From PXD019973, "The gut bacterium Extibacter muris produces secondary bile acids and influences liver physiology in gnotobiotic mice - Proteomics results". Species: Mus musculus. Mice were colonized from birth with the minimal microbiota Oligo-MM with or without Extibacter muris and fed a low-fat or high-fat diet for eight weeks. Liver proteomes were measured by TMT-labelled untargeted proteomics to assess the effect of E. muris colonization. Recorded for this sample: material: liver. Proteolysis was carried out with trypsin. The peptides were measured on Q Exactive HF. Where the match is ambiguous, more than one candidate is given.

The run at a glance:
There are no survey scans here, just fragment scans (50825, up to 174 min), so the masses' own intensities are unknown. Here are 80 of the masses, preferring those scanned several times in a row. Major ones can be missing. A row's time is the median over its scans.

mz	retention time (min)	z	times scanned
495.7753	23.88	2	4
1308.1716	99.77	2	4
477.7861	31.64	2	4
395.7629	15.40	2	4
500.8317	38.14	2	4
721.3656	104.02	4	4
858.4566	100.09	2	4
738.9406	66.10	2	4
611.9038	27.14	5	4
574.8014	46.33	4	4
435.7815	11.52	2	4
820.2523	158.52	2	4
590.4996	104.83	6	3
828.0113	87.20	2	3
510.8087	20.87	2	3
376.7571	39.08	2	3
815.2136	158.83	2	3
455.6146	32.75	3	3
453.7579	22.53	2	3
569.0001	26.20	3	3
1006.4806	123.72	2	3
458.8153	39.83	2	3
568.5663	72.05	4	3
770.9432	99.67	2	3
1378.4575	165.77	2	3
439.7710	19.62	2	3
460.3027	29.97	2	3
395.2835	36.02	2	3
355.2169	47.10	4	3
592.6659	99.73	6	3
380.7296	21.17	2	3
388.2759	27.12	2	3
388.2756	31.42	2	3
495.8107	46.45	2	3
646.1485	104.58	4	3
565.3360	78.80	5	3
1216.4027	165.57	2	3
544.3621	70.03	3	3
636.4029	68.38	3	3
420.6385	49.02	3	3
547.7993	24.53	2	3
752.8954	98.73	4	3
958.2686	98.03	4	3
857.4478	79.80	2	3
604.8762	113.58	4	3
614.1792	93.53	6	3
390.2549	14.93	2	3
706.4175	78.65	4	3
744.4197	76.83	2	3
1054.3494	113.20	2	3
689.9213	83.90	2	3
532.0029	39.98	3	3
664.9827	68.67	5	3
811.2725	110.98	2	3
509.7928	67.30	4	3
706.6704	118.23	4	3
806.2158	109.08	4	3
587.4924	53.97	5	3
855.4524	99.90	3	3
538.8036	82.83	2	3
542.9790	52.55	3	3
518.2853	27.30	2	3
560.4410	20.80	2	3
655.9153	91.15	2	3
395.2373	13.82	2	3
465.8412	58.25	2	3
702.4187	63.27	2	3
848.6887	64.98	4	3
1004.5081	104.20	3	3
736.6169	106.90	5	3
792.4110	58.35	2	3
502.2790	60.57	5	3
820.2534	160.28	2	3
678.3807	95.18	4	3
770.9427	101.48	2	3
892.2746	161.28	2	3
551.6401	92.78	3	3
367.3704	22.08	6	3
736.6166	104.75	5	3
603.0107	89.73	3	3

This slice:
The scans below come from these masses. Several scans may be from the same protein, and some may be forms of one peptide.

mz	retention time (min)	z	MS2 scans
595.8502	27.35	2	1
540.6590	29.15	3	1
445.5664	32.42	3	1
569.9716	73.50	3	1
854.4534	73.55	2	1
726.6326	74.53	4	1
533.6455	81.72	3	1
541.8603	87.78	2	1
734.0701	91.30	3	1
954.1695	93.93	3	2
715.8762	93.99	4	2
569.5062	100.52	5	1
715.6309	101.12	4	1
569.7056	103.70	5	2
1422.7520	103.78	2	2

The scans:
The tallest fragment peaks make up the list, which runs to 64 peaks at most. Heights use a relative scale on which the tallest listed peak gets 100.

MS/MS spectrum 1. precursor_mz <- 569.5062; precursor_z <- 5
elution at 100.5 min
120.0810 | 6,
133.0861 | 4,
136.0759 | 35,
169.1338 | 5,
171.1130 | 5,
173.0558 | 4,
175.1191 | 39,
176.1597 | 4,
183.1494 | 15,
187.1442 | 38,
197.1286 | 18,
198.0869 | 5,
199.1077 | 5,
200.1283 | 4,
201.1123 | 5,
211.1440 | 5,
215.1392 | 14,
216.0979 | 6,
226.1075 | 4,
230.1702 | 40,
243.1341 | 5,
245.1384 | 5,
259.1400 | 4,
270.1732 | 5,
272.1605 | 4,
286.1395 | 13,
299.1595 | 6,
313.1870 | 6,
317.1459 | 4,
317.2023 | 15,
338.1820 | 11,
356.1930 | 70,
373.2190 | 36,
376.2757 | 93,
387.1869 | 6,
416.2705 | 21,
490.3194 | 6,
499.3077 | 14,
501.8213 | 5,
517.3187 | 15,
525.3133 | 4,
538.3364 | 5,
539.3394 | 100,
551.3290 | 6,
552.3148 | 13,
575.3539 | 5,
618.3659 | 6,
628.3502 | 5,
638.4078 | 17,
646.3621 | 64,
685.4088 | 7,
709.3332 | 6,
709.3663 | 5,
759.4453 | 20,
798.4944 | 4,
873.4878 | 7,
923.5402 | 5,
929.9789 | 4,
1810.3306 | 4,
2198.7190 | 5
Peptide candidates:
- (+229.16)-SVTELNGDTITNTMTLGDIVYK(+229.16) | fairly confident
Peak annotations: 376.2757 -> y1, 539.3394 -> y2, 270.1732 -> y2²⁺, 638.4078 -> y3, 923.5402 -> y6, 317.2023 -> b1, 416.2705 -> b2, 517.3187 -> b3, 646.3621 -> b4, 759.4453 -> b5, 873.4878 -> b6, 499.3077 -> b3-H2O, 628.3502 -> b4-H2O, 618.3659 -> a4, 171.1130 -> int(LG), 173.0558 -> int(GD), 187.1442 -> int(TI-CO), 197.1286 -> int(TI-H2O), 198.0869 -> int(TN-H2O), 215.1392 -> int(TI), 216.0979 -> int(TN), 243.1341 -> int(EL), 272.1605 -> int(TLG), 286.1395 -> int(LGD), 317.1459 -> int(TNT), 387.1869 -> int(GDTI), 136.0759 -> immonium Y, 230.1702 -> whole tag

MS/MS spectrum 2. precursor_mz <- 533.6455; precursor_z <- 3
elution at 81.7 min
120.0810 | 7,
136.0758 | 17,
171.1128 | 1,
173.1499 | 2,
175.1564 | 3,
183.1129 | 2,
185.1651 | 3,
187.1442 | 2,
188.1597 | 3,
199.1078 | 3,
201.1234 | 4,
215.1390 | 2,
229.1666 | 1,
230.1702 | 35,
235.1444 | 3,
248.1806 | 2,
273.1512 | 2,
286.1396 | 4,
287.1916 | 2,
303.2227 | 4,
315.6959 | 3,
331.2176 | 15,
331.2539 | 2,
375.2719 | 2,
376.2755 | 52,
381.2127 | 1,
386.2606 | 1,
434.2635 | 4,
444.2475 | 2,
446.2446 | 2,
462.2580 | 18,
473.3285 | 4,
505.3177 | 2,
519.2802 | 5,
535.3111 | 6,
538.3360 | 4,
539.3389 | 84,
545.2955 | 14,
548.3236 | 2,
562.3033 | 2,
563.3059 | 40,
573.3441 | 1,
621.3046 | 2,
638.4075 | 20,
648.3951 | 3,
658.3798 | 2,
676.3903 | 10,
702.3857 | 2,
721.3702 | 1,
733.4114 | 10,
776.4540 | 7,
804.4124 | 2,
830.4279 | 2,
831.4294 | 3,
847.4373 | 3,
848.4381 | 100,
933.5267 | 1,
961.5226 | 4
Relative to scan 1, this peptide measures about 1244.58 Da lighter. The peaks in common include that scan's y1, y2 and y3.
Peptide candidates:
- (+229.16)-TMTLGDIVYK(+229.16) | confident
Peak annotations: 376.2755 -> y1, 539.3389 -> y2, 638.4075 -> y3, 331.2176 -> b1, 462.2580 -> b2, 563.3059 -> b3, 676.3903 -> b4, 733.4114 -> b5, 848.4381 -> b6, 961.5226 -> b7, 444.2475 -> b2-H2O, 545.2955 -> b3-H2O, 658.3798 -> b4-H2O, 830.4279 -> b6-H2O, 303.2227 -> a1, 434.2635 -> a2, 535.3111 -> a3, 648.3951 -> a4, 933.5267 -> a7, 171.1128 -> int(LG), 187.1442 -> int(TL-CO), 215.1390 -> int(TL), 286.1396 -> int(LGD), 136.0758 -> immonium Y, 230.1702 -> whole tag

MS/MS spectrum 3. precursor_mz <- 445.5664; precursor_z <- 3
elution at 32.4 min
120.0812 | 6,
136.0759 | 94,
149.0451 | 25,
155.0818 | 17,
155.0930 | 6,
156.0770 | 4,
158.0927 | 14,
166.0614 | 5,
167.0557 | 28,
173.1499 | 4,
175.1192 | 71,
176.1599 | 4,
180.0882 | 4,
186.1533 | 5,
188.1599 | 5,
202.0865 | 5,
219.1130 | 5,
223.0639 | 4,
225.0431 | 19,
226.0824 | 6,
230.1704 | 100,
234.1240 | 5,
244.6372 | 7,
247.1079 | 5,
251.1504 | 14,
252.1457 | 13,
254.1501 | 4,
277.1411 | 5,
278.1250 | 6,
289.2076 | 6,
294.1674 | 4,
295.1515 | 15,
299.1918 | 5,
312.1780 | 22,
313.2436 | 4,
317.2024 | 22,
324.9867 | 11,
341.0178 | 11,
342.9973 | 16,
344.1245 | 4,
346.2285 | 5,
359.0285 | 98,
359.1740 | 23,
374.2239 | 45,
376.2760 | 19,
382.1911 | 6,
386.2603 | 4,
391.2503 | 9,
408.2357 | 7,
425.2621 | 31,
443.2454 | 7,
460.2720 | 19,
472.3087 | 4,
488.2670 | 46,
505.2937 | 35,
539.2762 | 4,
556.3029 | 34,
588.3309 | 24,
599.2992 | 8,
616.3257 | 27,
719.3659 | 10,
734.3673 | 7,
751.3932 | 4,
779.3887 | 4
Peptide candidates:
- (+229.16)-SGNQYMLHR | confident
Peak annotations: 175.1192 -> y1, 312.1780 -> y2, 425.2621 -> y3, 556.3029 -> y4, 719.3659 -> y5, 317.2024 -> b1, 374.2239 -> b2, 488.2670 -> b3, 616.3257 -> b4, 779.3887 -> b5, 158.0927 -> y1-NH3, 294.1674 -> y2-H2O, 295.1515 -> y2-NH3, 408.2357 -> y3-NH3, 539.2762 -> y4-NH3, 599.2992 -> b4-NH3, 289.2076 -> a1, 346.2285 -> a2, 460.2720 -> a3, 588.3309 -> a4, 751.3932 -> a5, 251.1504 -> int(LH), 382.1911 -> int(MLH), 136.0759 -> immonium Y, 230.1704 -> whole tag

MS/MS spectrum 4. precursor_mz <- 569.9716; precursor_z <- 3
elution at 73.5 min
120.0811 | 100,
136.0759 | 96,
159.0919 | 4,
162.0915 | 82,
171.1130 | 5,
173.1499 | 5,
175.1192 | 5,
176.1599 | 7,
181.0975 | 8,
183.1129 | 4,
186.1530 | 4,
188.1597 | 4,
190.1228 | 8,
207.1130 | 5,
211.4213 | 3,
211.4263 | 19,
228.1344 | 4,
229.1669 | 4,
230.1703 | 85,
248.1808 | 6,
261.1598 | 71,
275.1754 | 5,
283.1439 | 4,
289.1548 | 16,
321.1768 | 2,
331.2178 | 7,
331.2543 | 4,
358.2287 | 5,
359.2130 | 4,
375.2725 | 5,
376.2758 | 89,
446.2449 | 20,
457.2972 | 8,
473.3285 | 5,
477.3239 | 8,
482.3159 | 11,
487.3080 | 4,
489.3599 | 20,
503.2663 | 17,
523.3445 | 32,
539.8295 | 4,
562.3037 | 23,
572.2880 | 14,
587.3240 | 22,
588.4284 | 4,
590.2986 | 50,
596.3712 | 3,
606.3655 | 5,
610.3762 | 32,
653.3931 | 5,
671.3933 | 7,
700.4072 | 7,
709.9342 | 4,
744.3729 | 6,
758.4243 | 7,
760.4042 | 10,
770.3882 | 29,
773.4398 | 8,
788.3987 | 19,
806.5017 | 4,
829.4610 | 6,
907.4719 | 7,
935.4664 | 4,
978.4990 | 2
Peptide candidates:
- (+229.16)-TDGSPTFYSFK(+229.16) | confident
Peak annotations: 376.2758 -> y1, 523.3445 -> y2, 610.3762 -> y3, 773.4398 -> y4, 331.2178 -> b1, 446.2449 -> b2, 503.2663 -> b3, 590.2986 -> b4, 788.3987 -> b6, 935.4664 -> b7, 572.2880 -> b4-H2O, 770.3882 -> b6-H2O, 562.3037 -> a4, 760.4042 -> a6, 907.4719 -> a7, 120.0811 -> immonium F, 136.0759 -> immonium Y, 230.1703 -> whole tag
Likely also present: (+229.16)-QVVDSAYEVIK(+229.16) (3+), giving 457.2972 -> b2, 489.3599 -> y2, 588.4284 -> y3, 671.3933 -> b4, 758.4243 -> b5, 829.4610 -> b6

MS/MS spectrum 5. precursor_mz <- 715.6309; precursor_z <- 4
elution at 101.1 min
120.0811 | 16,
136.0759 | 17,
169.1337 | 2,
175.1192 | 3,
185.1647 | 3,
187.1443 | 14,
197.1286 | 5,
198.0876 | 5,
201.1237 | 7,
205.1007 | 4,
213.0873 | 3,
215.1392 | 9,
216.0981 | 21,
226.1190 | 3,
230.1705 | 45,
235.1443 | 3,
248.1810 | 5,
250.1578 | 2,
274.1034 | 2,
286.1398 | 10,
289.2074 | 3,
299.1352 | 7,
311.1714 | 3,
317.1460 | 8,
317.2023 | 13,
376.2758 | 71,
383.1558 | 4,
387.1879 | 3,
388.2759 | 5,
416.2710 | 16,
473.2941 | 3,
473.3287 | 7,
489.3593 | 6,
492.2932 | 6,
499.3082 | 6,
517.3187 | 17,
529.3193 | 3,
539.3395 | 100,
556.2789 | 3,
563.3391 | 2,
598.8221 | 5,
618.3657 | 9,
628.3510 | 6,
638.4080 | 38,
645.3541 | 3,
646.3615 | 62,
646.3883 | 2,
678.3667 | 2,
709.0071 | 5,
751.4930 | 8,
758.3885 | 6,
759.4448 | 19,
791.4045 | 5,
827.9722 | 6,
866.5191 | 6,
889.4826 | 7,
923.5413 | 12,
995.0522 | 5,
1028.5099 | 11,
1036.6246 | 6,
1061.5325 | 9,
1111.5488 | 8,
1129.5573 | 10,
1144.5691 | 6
Compared with scan 1, this peptide measures about 16.00 Da heavier. The peaks in common include that scan's b2, b3, b4, b5, y1, y2, y3 and y6.
Peptide candidates:
- (+229.16)-SVTELNGDTITNTM(+15.99)TLGDIVYK(+229.16) | confident
Peak annotations: 376.2758 -> y1, 539.3395 -> y2, 638.4080 -> y3, 751.4930 -> y4, 866.5191 -> y5, 923.5413 -> y6, 1036.6246 -> y7, 317.2023 -> b1, 416.2710 -> b2, 517.3187 -> b3, 646.3615 -> b4, 759.4448 -> b5, 499.3082 -> b3-H2O, 628.3510 -> b4-H2O, 1028.5099 -> b8-NH3, 1129.5573 -> b9-NH3, 289.2074 -> a1, 388.2759 -> a2, 618.3657 -> a4, 187.1443 -> int(TI-CO), 197.1286 -> int(TI-H2O), 198.0876 -> int(TN-H2O), 201.1237 -> int(VT), 215.1392 -> int(TI), 216.0981 -> int(TN), 274.1034 -> int(GDT), 286.1398 -> int(LGD), 299.1352 -> int(TNT-H2O), 317.1460 -> int(TNT), 387.1879 -> int(GDTI), 136.0759 -> immonium Y, 230.1705 -> whole tag

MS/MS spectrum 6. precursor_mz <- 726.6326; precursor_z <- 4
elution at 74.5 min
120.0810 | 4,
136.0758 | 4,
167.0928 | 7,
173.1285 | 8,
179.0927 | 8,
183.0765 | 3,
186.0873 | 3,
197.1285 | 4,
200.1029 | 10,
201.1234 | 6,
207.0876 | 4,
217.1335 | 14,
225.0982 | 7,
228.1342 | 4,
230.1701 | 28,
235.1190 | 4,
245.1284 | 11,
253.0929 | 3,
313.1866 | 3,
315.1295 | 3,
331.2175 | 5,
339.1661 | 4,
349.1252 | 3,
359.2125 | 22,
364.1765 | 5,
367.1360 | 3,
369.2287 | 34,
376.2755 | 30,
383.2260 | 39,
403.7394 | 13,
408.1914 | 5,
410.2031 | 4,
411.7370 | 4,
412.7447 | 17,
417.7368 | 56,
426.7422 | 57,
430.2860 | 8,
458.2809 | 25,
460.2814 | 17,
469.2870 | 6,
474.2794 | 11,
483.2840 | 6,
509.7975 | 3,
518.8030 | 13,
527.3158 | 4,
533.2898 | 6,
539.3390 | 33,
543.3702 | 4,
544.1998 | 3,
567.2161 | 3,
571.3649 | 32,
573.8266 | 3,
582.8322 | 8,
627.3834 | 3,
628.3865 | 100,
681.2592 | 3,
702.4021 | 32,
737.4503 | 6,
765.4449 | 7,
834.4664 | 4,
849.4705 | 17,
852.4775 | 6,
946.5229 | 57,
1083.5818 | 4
Peptide candidates:
- (+229.16)-EVLGHSIAQLNAENDHPFYYK(+229.16) | confident
Peak annotations: 376.2755 -> y1, 539.3390 -> y2, 702.4021 -> y3, 849.4705 -> y4, 946.5229 -> y5, 1083.5818 -> y6, 359.2125 -> b1, 458.2809 -> b2, 571.3649 -> b3, 628.3865 -> b4, 765.4449 -> b5, 383.2260 -> b5²⁺, 852.4775 -> b6, 426.7422 -> b6²⁺, 483.2840 -> b7²⁺, 518.8030 -> b8²⁺, 582.8322 -> b9²⁺, 834.4664 -> b6-H2O, 417.7368 -> b6-H2O²⁺, 474.2794 -> b7-H2O²⁺, 509.7975 -> b8-H2O²⁺, 573.8266 -> b9-H2O²⁺, 331.2175 -> a1, 430.2860 -> a2, 543.3702 -> a3, 737.4503 -> a5, 173.1285 -> int(SI-CO), 186.0873 -> int(NA), 200.1029 -> int(AQ), 201.1234 -> int(SI), 207.0876 -> int(HS-H2O), 217.1335 -> int(PF-CO), 225.0982 -> int(HS), 228.1342 -> int(LN), 235.1190 -> int(HP), 245.1284 -> int(PF), 253.0929 -> int(DH), 313.1866 -> int(IAQ), 315.1295 -> int(NAE), 367.1360 -> int(NDH), 408.1914 -> int(PFY), 120.0810 -> immonium F, 136.0758 -> immonium Y, 230.1701 -> whole tag

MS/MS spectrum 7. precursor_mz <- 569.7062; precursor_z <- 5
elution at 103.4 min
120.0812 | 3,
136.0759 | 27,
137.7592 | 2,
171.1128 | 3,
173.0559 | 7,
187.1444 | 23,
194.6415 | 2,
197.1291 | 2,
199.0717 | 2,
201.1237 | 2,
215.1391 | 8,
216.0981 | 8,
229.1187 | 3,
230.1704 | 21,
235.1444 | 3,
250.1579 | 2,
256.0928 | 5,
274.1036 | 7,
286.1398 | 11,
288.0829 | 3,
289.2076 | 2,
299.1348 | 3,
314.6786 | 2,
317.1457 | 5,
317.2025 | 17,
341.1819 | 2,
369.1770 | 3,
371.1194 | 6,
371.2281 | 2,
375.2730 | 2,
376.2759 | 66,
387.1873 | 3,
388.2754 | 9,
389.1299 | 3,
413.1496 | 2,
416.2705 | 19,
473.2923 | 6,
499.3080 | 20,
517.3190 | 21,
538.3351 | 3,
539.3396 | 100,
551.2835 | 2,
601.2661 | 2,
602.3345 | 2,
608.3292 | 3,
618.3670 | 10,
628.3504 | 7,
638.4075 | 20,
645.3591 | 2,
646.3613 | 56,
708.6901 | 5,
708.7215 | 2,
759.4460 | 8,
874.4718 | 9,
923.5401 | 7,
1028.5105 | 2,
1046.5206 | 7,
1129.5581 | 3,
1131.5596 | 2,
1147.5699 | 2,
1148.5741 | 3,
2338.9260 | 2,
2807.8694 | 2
Compared with scan 1, this peptide measures about 1.00 Da heavier. Shared peaks include that scan's b2, b3, b4, b5, y1, y2, y3 and y6. Moved by the same mass: scan 1's b6 to 874.4718.
Peptide candidates:
- (+229.16)-SVTELN(+0.98)GDTITNTMTLGDIVYK(+229.16) | confident
Peak annotations: 376.2759 -> y1, 539.3396 -> y2, 638.4075 -> y3, 923.5401 -> y6, 317.2025 -> b1, 416.2705 -> b2, 517.3190 -> b3, 646.3613 -> b4, 759.4460 -> b5, 874.4718 -> b6, 1046.5206 -> b8, 1147.5699 -> b9, 499.3080 -> b3-H2O, 628.3504 -> b4-H2O, 1028.5105 -> b8-H2O, 1129.5581 -> b9-H2O, 289.2076 -> a1, 388.2754 -> a2, 618.3670 -> a4, 171.1128 -> int(LG), 173.0559 -> int(N(+0.98)G), 187.1444 -> int(TI-CO), 197.1291 -> int(TI-H2O), 201.1237 -> int(VT), 215.1391 -> int(TI), 216.0981 -> int(TN), 229.1187 -> int(LN(+0.98)), 256.0928 -> int(GDT-H2O), 274.1036 -> int(GDT), 286.1398 -> int(LN(+0.98)G), 288.0829 -> int(N(+0.98)GD), 299.1348 -> int(TNT-H2O), 317.1457 -> int(TNT), 387.1873 -> int(GDTI), 389.1299 -> int(N(+0.98)GDT), 136.0759 -> immonium Y, 230.1704 -> whole tag, 1148.5741 -> b9+i

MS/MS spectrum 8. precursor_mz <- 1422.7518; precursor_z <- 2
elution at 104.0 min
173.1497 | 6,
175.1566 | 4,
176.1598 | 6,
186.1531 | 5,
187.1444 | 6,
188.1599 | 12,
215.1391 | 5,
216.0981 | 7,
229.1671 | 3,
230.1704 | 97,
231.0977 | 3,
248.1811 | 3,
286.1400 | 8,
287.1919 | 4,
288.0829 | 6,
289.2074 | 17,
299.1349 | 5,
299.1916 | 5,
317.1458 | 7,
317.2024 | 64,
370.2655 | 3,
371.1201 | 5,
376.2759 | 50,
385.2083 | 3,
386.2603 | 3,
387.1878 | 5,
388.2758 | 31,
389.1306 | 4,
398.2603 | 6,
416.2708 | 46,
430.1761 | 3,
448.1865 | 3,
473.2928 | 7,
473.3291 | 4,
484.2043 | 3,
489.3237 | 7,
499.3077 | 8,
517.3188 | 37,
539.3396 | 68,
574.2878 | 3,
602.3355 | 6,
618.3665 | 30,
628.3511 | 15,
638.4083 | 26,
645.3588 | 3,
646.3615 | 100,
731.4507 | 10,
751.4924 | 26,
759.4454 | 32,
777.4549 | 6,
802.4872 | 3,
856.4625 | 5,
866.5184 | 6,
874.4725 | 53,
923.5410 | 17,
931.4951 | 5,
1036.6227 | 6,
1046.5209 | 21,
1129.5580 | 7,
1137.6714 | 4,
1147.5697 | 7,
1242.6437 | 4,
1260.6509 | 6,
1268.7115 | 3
The same neutral mass as scan 7, at another charge. Shared peaks include that scan's b5, b6, b8, b9, y1, y2, y3 and y6.
Peptide candidates:
- (+229.16)-SVTELN(+0.98)GDTITNTMTLGDIVYK(+229.16) | confident
Peak annotations: 376.2759 -> y1, 539.3396 -> y2, 638.4083 -> y3, 751.4924 -> y4, 866.5184 -> y5, 923.5410 -> y6, 1036.6227 -> y7, 1137.6714 -> y8, 1268.7115 -> y9, 317.2024 -> b1, 416.2708 -> b2, 517.3188 -> b3, 646.3615 -> b4, 759.4454 -> b5, 874.4725 -> b6, 931.4951 -> b7, 1046.5209 -> b8, 1147.5697 -> b9, 1260.6509 -> b10, 398.2603 -> b2-H2O, 499.3077 -> b3-H2O, 628.3511 -> b4-H2O, 856.4625 -> b6-H2O, 1129.5580 -> b9-H2O, 1242.6437 -> b10-H2O, 289.2074 -> a1, 388.2758 -> a2, 489.3237 -> a3, 618.3665 -> a4, 731.4507 -> a5, 187.1444 -> int(TI-CO), 215.1391 -> int(TI), 216.0981 -> int(TN), 231.0977 -> int(TE), 286.1400 -> int(LN(+0.98)G), 288.0829 -> int(N(+0.98)GD), 299.1349 -> int(TNT-H2O), 317.1458 -> int(TNT), 385.2083 -> int(GDIV), 387.1878 -> int(GDTI), 389.1306 -> int(N(+0.98)GDT), 448.1865 -> int(TNTM), 230.1704 -> whole tag

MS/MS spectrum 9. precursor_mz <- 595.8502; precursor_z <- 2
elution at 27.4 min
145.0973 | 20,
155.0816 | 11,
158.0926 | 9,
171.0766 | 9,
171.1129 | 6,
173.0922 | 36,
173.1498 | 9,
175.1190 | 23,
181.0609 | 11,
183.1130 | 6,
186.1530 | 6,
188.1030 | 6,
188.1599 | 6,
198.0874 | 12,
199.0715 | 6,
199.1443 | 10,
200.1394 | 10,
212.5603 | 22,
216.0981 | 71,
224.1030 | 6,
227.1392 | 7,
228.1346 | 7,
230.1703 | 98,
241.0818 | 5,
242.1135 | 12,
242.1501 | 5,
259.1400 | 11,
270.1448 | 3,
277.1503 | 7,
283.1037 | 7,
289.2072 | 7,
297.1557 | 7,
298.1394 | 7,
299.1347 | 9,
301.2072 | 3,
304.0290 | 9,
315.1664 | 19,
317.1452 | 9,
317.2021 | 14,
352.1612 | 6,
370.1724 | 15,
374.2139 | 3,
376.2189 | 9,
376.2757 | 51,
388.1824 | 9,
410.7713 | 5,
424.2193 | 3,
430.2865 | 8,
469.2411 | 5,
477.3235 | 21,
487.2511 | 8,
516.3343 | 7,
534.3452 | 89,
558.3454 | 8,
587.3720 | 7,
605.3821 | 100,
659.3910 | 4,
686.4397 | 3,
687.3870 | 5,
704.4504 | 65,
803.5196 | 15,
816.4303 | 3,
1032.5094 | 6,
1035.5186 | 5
Peptide candidates:
- ATSQVVAGTK(+229.16) | confident
Peak annotations: 376.2757 -> y1, 477.3235 -> y2, 534.3452 -> y3, 605.3821 -> y4, 704.4504 -> y5, 803.5196 -> y6, 173.0922 -> b2, 388.1824 -> b4, 487.2511 -> b5, 516.3343 -> y3-H2O, 587.3720 -> y4-H2O, 686.4397 -> y5-H2O, 155.0816 -> b2-H2O, 242.1135 -> b3-H2O, 370.1724 -> b4-H2O, 469.2411 -> b5-H2O, 145.0973 -> a2, 171.1129 -> int(VA), 188.1030 -> int(SQ-CO), 198.0874 -> int(SQ-H2O), 199.1443 -> int(VV), 200.1394 -> int(QV-CO), 216.0981 -> int(SQ), 228.1346 -> int(QV), 297.1557 -> int(SQV-H2O), 299.1347 -> int(TSQ-H2O), 315.1664 -> int(SQV), 317.1452 -> int(TSQ), 230.1703 -> whole tag

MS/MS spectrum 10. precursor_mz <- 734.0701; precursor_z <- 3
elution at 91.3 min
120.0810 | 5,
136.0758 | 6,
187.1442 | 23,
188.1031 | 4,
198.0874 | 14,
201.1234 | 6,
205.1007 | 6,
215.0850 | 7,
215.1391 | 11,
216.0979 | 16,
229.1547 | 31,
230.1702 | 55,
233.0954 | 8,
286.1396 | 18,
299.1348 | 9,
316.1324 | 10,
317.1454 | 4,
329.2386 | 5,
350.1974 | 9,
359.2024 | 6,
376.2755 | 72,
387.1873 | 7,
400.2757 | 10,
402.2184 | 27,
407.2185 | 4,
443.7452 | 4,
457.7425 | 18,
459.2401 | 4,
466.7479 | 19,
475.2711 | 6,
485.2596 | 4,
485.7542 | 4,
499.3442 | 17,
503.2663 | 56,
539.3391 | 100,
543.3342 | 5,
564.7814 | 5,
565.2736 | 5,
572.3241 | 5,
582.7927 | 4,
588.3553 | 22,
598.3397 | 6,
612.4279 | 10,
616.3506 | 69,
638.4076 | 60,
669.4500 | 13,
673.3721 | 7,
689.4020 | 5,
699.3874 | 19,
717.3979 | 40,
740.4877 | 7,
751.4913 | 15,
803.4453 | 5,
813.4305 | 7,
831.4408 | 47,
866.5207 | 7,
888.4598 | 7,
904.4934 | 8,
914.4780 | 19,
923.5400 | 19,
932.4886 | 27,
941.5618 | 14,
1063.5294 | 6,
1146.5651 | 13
Relative to scan 2, this peptide measures about 601.27 Da heavier. Recurring here: scan 2's y1, y2 and y3. Moved by the same mass: that scan's b1 to 932.4886 (b7 here), b2 to 1063.5294 (b8 here).
Peptide candidates:
- (+229.16)-GDTITNTMTLGDIVYK(+229.16) | confident
Peak annotations: 376.2755 -> y1, 539.3391 -> y2, 638.4076 -> y3, 751.4913 -> y4, 866.5207 -> y5, 923.5400 -> y6, 402.2184 -> b2, 503.2663 -> b3, 616.3506 -> b4, 717.3979 -> b5, 831.4408 -> b6, 932.4886 -> b7, 1063.5294 -> b8, 485.2596 -> b3-H2O, 598.3397 -> b4-H2O, 699.3874 -> b5-H2O, 813.4305 -> b6-H2O, 914.4780 -> b7-H2O, 1146.5651 -> b9-H2O, 475.2711 -> a3, 588.3553 -> a4, 689.4020 -> a5, 803.4453 -> a6, 904.4934 -> a7, 187.1442 -> int(TI-CO), 188.1031 -> int(TN-CO), 198.0874 -> int(TN-H2O), 205.1007 -> int(TM-CO), 215.0850 -> int(TM-H2O), 215.1391 -> int(TI), 216.0979 -> int(TN), 233.0954 -> int(TM), 286.1396 -> int(LGD), 299.1348 -> int(TNT-H2O), 317.1454 -> int(TNT), 387.1873 -> int(TLGD), 136.0758 -> immonium Y, 230.1702 -> whole tag

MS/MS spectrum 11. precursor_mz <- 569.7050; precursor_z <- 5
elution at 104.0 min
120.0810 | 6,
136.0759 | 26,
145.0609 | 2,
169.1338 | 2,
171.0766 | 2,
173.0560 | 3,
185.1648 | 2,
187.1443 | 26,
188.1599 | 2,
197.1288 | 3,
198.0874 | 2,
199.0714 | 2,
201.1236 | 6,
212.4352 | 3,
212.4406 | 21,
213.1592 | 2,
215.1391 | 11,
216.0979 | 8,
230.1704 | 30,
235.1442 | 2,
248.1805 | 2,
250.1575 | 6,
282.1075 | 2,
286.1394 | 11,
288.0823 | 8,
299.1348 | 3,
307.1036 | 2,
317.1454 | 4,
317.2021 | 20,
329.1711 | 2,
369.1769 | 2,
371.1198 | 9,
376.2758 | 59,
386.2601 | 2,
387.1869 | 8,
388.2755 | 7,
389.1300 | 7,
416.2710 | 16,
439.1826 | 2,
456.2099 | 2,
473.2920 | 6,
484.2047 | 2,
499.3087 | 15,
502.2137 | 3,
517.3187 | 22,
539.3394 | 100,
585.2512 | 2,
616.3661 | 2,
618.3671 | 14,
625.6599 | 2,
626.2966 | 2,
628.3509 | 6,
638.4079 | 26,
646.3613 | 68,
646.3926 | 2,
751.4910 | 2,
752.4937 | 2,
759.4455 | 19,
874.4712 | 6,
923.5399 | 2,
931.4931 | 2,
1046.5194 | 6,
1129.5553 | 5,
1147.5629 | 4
The same neutral mass as scan 8, in a different charge state and at about the same time. Recurring here: scan 8's b7, b8, b9, y1, y2, y3, y4 and y6.
Peptide candidates:
- (+229.16)-SVTELN(+0.98)GDTITNTMTLGDIVYK(+229.16) | confident
Peak annotations: 376.2758 -> y1, 539.3394 -> y2, 638.4079 -> y3, 751.4910 -> y4, 923.5399 -> y6, 317.2021 -> b1, 416.2710 -> b2, 517.3187 -> b3, 646.3613 -> b4, 759.4455 -> b5, 874.4712 -> b6, 931.4931 -> b7, 1046.5194 -> b8, 1147.5629 -> b9, 499.3087 -> b3-H2O, 628.3509 -> b4-H2O, 1129.5553 -> b9-H2O, 388.2755 -> a2, 618.3671 -> a4, 145.0609 -> int(N(+0.98)G-CO), 173.0560 -> int(N(+0.98)G), 185.1648 -> int(IV-CO), 187.1443 -> int(TI-CO), 197.1288 -> int(TI-H2O), 198.0874 -> int(TN-H2O), 201.1236 -> int(VT), 213.1592 -> int(IV), 215.1391 -> int(TI), 216.0979 -> int(TN), 286.1394 -> int(LN(+0.98)G), 288.0823 -> int(N(+0.98)GD), 299.1348 -> int(TNT-H2O), 317.1454 -> int(TNT), 387.1869 -> int(GDTI), 389.1300 -> int(N(+0.98)GDT), 136.0759 -> immonium Y, 230.1704 -> whole tag

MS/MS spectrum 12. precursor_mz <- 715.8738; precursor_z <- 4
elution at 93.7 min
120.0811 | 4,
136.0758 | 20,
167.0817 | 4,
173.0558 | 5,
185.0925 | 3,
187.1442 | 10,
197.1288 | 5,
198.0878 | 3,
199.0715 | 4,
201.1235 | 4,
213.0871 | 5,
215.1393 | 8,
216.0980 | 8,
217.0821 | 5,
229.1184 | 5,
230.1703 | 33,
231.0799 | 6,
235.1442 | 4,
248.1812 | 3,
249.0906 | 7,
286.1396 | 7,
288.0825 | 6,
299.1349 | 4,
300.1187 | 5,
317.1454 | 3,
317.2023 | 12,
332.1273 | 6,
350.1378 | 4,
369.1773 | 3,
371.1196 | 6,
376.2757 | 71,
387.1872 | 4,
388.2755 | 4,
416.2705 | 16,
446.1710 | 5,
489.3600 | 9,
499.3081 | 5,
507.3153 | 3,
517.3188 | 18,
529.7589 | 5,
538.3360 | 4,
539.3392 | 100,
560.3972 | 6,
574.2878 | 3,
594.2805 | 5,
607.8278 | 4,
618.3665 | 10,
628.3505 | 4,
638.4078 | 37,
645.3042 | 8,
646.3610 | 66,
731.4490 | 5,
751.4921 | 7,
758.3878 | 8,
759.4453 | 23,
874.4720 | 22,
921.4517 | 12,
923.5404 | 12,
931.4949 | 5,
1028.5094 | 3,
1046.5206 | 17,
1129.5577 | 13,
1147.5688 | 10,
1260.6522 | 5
Relative to scan 5, this peptide measures about 0.97 Da heavier. Shared peaks include scan 5's b3, b4, b5, y1, y2, y3, y4 and y6.
Peptide candidates:
- (+229.16)-SVTELN(+0.98)GDTITNTM(+15.99)TLGDIVYK(+229.16) | fairly confident
Peak annotations: 376.2757 -> y1, 539.3392 -> y2, 638.4078 -> y3, 751.4921 -> y4, 923.5404 -> y6, 317.2023 -> b1, 416.2705 -> b2, 517.3188 -> b3, 646.3610 -> b4, 759.4453 -> b5, 874.4720 -> b6, 931.4949 -> b7, 1046.5206 -> b8, 1147.5688 -> b9, 1260.6522 -> b10, 499.3081 -> b3-H2O, 628.3505 -> b4-H2O, 1028.5094 -> b8-H2O, 1129.5577 -> b9-H2O, 388.2755 -> a2, 618.3665 -> a4, 731.4490 -> a5, 173.0558 -> int(N(+0.98)G), 187.1442 -> int(TI-CO), 197.1288 -> int(TI-H2O), 198.0878 -> int(TN-H2O), 199.0715 -> int(DT-H2O), 201.1235 -> int(VT), 215.1393 -> int(TI), 216.0980 -> int(TN), 217.0821 -> int(DT), 229.1184 -> int(LN(+0.98)), 231.0799 -> int(TM(+15.99)-H2O), 249.0906 -> int(TM(+15.99)), 286.1396 -> int(LN(+0.98)G), 288.0825 -> int(N(+0.98)GD), 299.1349 -> int(TNT-H2O), 317.1454 -> int(TNT), 332.1273 -> int(TM(+15.99)T-H2O), 350.1378 -> int(TM(+15.99)T), 387.1872 -> int(GDTI), 136.0758 -> immonium Y, 230.1703 -> whole tag

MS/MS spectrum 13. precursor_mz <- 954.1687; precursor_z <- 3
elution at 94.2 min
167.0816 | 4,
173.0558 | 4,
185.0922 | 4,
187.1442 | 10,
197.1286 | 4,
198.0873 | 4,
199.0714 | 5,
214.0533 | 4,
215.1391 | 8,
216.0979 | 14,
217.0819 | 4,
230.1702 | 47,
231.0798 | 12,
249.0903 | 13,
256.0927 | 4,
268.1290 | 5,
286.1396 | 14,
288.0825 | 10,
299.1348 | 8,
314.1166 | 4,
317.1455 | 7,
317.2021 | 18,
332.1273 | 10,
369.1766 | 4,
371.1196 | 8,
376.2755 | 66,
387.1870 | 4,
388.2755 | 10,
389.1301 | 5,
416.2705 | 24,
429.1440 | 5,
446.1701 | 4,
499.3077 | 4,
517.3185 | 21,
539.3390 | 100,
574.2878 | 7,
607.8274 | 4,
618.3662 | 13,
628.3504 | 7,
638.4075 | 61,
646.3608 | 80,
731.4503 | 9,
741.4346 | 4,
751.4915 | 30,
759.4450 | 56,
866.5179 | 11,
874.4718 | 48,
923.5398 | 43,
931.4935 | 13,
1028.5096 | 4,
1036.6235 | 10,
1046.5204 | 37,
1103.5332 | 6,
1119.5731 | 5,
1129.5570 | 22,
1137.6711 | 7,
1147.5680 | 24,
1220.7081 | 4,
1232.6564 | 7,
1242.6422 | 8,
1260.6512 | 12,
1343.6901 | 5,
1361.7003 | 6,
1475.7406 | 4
Same neutral mass as scan 12, in a different charge state and at about the same time. Recurring here: that scan's b8, b9, b10, y1, y2, y3, y4 and y6.
Peptide candidates:
- (+229.16)-SVTELN(+0.98)GDTITNTM(+15.99)TLGDIVYK(+229.16) | confident
Peak annotations: 376.2755 -> y1, 539.3390 -> y2, 638.4075 -> y3, 751.4915 -> y4, 866.5179 -> y5, 923.5398 -> y6, 1036.6235 -> y7, 1137.6711 -> y8, 317.2021 -> b1, 416.2705 -> b2, 517.3185 -> b3, 646.3608 -> b4, 759.4450 -> b5, 874.4718 -> b6, 931.4935 -> b7, 1046.5204 -> b8, 1147.5680 -> b9, 1260.6512 -> b10, 1361.7003 -> b11, 1475.7406 -> b12, 1220.7081 -> y9-CH4SO, 499.3077 -> b3-H2O, 628.3504 -> b4-H2O, 741.4346 -> b5-H2O, 1028.5096 -> b8-H2O, 1129.5570 -> b9-H2O, 1242.6422 -> b10-H2O, 1343.6901 -> b11-H2O, 388.2755 -> a2, 618.3662 -> a4, 731.4503 -> a5, 1119.5731 -> a9, 1232.6564 -> a10, 173.0558 -> int(N(+0.98)G), 187.1442 -> int(TI-CO), 197.1286 -> int(TI-H2O), 198.0873 -> int(TN-H2O), 199.0714 -> int(DT-H2O), 215.1391 -> int(TI), 216.0979 -> int(TN), 217.0819 -> int(DT), 231.0798 -> int(TM(+15.99)-H2O), 249.0903 -> int(TM(+15.99)), 286.1396 -> int(LN(+0.98)G), 288.0825 -> int(N(+0.98)GD), 299.1348 -> int(TNT-H2O), 317.1455 -> int(TNT), 387.1870 -> int(GDTI), 389.1301 -> int(N(+0.98)GDT), 230.1702 -> whole tag

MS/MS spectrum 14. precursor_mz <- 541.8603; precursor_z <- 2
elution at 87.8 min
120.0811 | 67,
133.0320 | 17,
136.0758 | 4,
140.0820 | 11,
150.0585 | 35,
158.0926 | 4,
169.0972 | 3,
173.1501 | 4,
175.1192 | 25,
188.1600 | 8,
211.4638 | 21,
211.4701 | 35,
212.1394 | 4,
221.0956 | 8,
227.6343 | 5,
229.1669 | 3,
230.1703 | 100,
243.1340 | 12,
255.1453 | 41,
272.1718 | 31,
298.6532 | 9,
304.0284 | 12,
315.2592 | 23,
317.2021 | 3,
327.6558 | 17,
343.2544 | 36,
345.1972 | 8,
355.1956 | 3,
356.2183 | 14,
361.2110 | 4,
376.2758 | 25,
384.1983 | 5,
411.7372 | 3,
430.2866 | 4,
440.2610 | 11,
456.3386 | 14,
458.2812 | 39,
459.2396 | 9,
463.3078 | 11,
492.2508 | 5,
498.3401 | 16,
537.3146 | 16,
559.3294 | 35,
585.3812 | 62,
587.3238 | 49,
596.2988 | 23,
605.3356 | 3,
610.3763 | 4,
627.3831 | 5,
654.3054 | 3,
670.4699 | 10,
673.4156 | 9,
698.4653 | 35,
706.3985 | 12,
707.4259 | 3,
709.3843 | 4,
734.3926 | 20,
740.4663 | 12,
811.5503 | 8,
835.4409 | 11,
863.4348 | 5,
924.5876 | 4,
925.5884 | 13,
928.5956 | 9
Peptide candidates:
- (+229.16)-ILELIPR | fairly confident
- (+229.16)-LLELLPR | doubtful
These differ only by I and L, which have the same mass.
Peak annotations for the leading candidate: 175.1192 -> y1, 272.1718 -> y2, 498.3401 -> y4, 627.3831 -> y5, 740.4663 -> y6, 343.2544 -> b1, 456.3386 -> b2, 585.3812 -> b3, 698.4653 -> b4, 811.5503 -> b5, 158.0926 -> y1-NH3, 255.1453 -> y2-NH3, 315.2592 -> a1, 670.4699 -> a4, 356.2183 -> int(LEL), 230.1703 -> whole tag

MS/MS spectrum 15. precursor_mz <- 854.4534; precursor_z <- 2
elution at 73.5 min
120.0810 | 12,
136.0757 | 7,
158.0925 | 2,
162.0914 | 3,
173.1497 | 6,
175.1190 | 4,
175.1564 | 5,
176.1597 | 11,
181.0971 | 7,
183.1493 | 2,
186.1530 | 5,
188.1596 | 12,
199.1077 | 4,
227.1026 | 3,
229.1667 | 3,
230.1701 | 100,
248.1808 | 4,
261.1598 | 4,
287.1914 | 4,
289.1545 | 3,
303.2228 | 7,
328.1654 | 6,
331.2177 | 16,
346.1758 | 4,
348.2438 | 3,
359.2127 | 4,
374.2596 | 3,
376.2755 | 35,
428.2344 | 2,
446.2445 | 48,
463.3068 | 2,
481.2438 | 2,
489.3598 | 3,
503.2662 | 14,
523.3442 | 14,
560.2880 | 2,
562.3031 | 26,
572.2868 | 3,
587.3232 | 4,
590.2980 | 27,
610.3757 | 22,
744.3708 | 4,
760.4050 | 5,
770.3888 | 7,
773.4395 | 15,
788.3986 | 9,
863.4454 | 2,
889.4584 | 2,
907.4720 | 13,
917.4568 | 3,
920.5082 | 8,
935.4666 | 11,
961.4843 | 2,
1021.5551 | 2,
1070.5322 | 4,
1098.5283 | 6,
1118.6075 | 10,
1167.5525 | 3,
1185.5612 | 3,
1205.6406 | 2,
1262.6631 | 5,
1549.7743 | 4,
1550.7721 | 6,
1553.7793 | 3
The same neutral mass as scan 4, at another charge and at about the same time. Shared peaks include that scan's b3, b4, b6, b7, y1, y2, y3 and y4.
Peptide candidates:
- (+229.16)-TDGSPTFYSFK(+229.16) | confident
Peak annotations: 376.2755 -> y1, 523.3442 -> y2, 610.3757 -> y3, 773.4395 -> y4, 920.5082 -> y5, 1021.5551 -> y6, 1118.6075 -> y7, 1205.6406 -> y8, 1262.6631 -> y9, 331.2177 -> b1, 446.2445 -> b2, 503.2662 -> b3, 590.2980 -> b4, 788.3986 -> b6, 935.4666 -> b7, 1098.5283 -> b8, 1185.5612 -> b9, 428.2344 -> b2-H2O, 572.2868 -> b4-H2O, 770.3888 -> b6-H2O, 917.4568 -> b7-H2O, 1167.5525 -> b9-H2O, 303.2228 -> a1, 562.3031 -> a4, 760.4050 -> a6, 907.4720 -> a7, 1070.5322 -> a8, 181.0971 -> int(PT-H2O), 199.1077 -> int(PT), 328.1654 -> int(PTF-H2O), 346.1758 -> int(PTF), 120.0810 -> immonium F, 136.0757 -> immonium Y, 230.1701 -> whole tag

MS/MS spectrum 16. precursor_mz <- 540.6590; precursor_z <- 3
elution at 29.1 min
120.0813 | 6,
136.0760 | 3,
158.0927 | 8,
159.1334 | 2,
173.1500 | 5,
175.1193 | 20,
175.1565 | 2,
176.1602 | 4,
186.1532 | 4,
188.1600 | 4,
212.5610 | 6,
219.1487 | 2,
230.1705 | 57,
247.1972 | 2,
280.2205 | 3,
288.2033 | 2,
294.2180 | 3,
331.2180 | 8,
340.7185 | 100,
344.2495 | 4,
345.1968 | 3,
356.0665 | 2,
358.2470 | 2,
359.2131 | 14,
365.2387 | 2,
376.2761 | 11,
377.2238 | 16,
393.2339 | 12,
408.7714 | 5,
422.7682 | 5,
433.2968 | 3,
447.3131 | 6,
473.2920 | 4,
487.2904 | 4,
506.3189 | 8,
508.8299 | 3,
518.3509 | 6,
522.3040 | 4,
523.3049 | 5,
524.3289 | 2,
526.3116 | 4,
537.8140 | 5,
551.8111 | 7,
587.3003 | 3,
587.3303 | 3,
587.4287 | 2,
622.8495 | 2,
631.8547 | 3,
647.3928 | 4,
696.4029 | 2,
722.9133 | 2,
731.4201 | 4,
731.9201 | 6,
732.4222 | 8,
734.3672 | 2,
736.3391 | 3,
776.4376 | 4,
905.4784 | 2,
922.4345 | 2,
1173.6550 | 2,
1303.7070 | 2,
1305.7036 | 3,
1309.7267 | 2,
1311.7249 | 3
Peptide candidates:
- (+229.16)-K(+229.16)QEEEAAK(+229.16) | fairly confident
Peak annotations: 376.2761 -> y1, 447.3131 -> y2, 518.3509 -> y3, 647.3928 -> y4, 776.4376 -> y5, 905.4784 -> y6, 587.4287 -> b1, 294.2180 -> b1²⁺, 358.2470 -> b2²⁺, 422.7682 -> b3²⁺, 487.2904 -> b4²⁺, 551.8111 -> b5²⁺, 1173.6550 -> b6, 587.3303 -> b6²⁺, 622.8495 -> b7²⁺, 230.1705 -> whole tag

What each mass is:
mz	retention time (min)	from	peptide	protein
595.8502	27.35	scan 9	ATSQVVAGTK(+229.16)	Kng1
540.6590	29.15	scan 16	(+229.16)-K(+229.16)QEEEAAK(+229.16)	Gigyf2
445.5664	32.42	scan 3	(+229.16)-SGNQYMLHR	Kng1
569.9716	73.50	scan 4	(+229.16)-TDGSPTFYSFK(+229.16)	Kng1
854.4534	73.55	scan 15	(+229.16)-TDGSPTFYSFK(+229.16)	Kng1
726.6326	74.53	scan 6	(+229.16)-EVLGHSIAQLNAENDHPFYYK(+229.16)	Kng1
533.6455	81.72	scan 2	(+229.16)-TMTLGDIVYK(+229.16)	Fabp1
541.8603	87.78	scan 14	(+229.16)-ILELIPR	Tom1 (or a close relative)
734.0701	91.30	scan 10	(+229.16)-GDTITNTMTLGDIVYK(+229.16)	Fabp1
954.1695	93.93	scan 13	(+229.16)-SVTELN(+0.98)GDTITNTM(+15.99)TLGDIVYK(+229.16)	Fabp1
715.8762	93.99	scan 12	(+229.16)-SVTELN(+0.98)GDTITNTM(+15.99)TLGDIVYK(+229.16)	Fabp1
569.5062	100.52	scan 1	(+229.16)-SVTELNGDTITNTMTLGDIVYK(+229.16)	Fabp1
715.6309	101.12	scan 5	(+229.16)-SVTELNGDTITNTM(+15.99)TLGDIVYK(+229.16)	Fabp1
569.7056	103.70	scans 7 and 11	(+229.16)-SVTELN(+0.98)GDTITNTMTLGDIVYK(+229.16)	Fabp1
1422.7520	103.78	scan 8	(+229.16)-SVTELN(+0.98)GDTITNTMTLGDIVYK(+229.16)	Fabp1

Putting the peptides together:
- Scans 1, 2, 5, 7, 8, 10, 11, 12 and 13: 3 peptides of Fatty acid-binding protein, liver (Fabp1, P12710). These scans cover residues 100-121 of its 127 residues.
- Scans 3, 4, 6, 9 and 15: 4 peptides of Kininogen-1 (Kng1, O08677). These scans cover residues 50-58, 65-75, 279-299 and 306-315 of its 661 residues.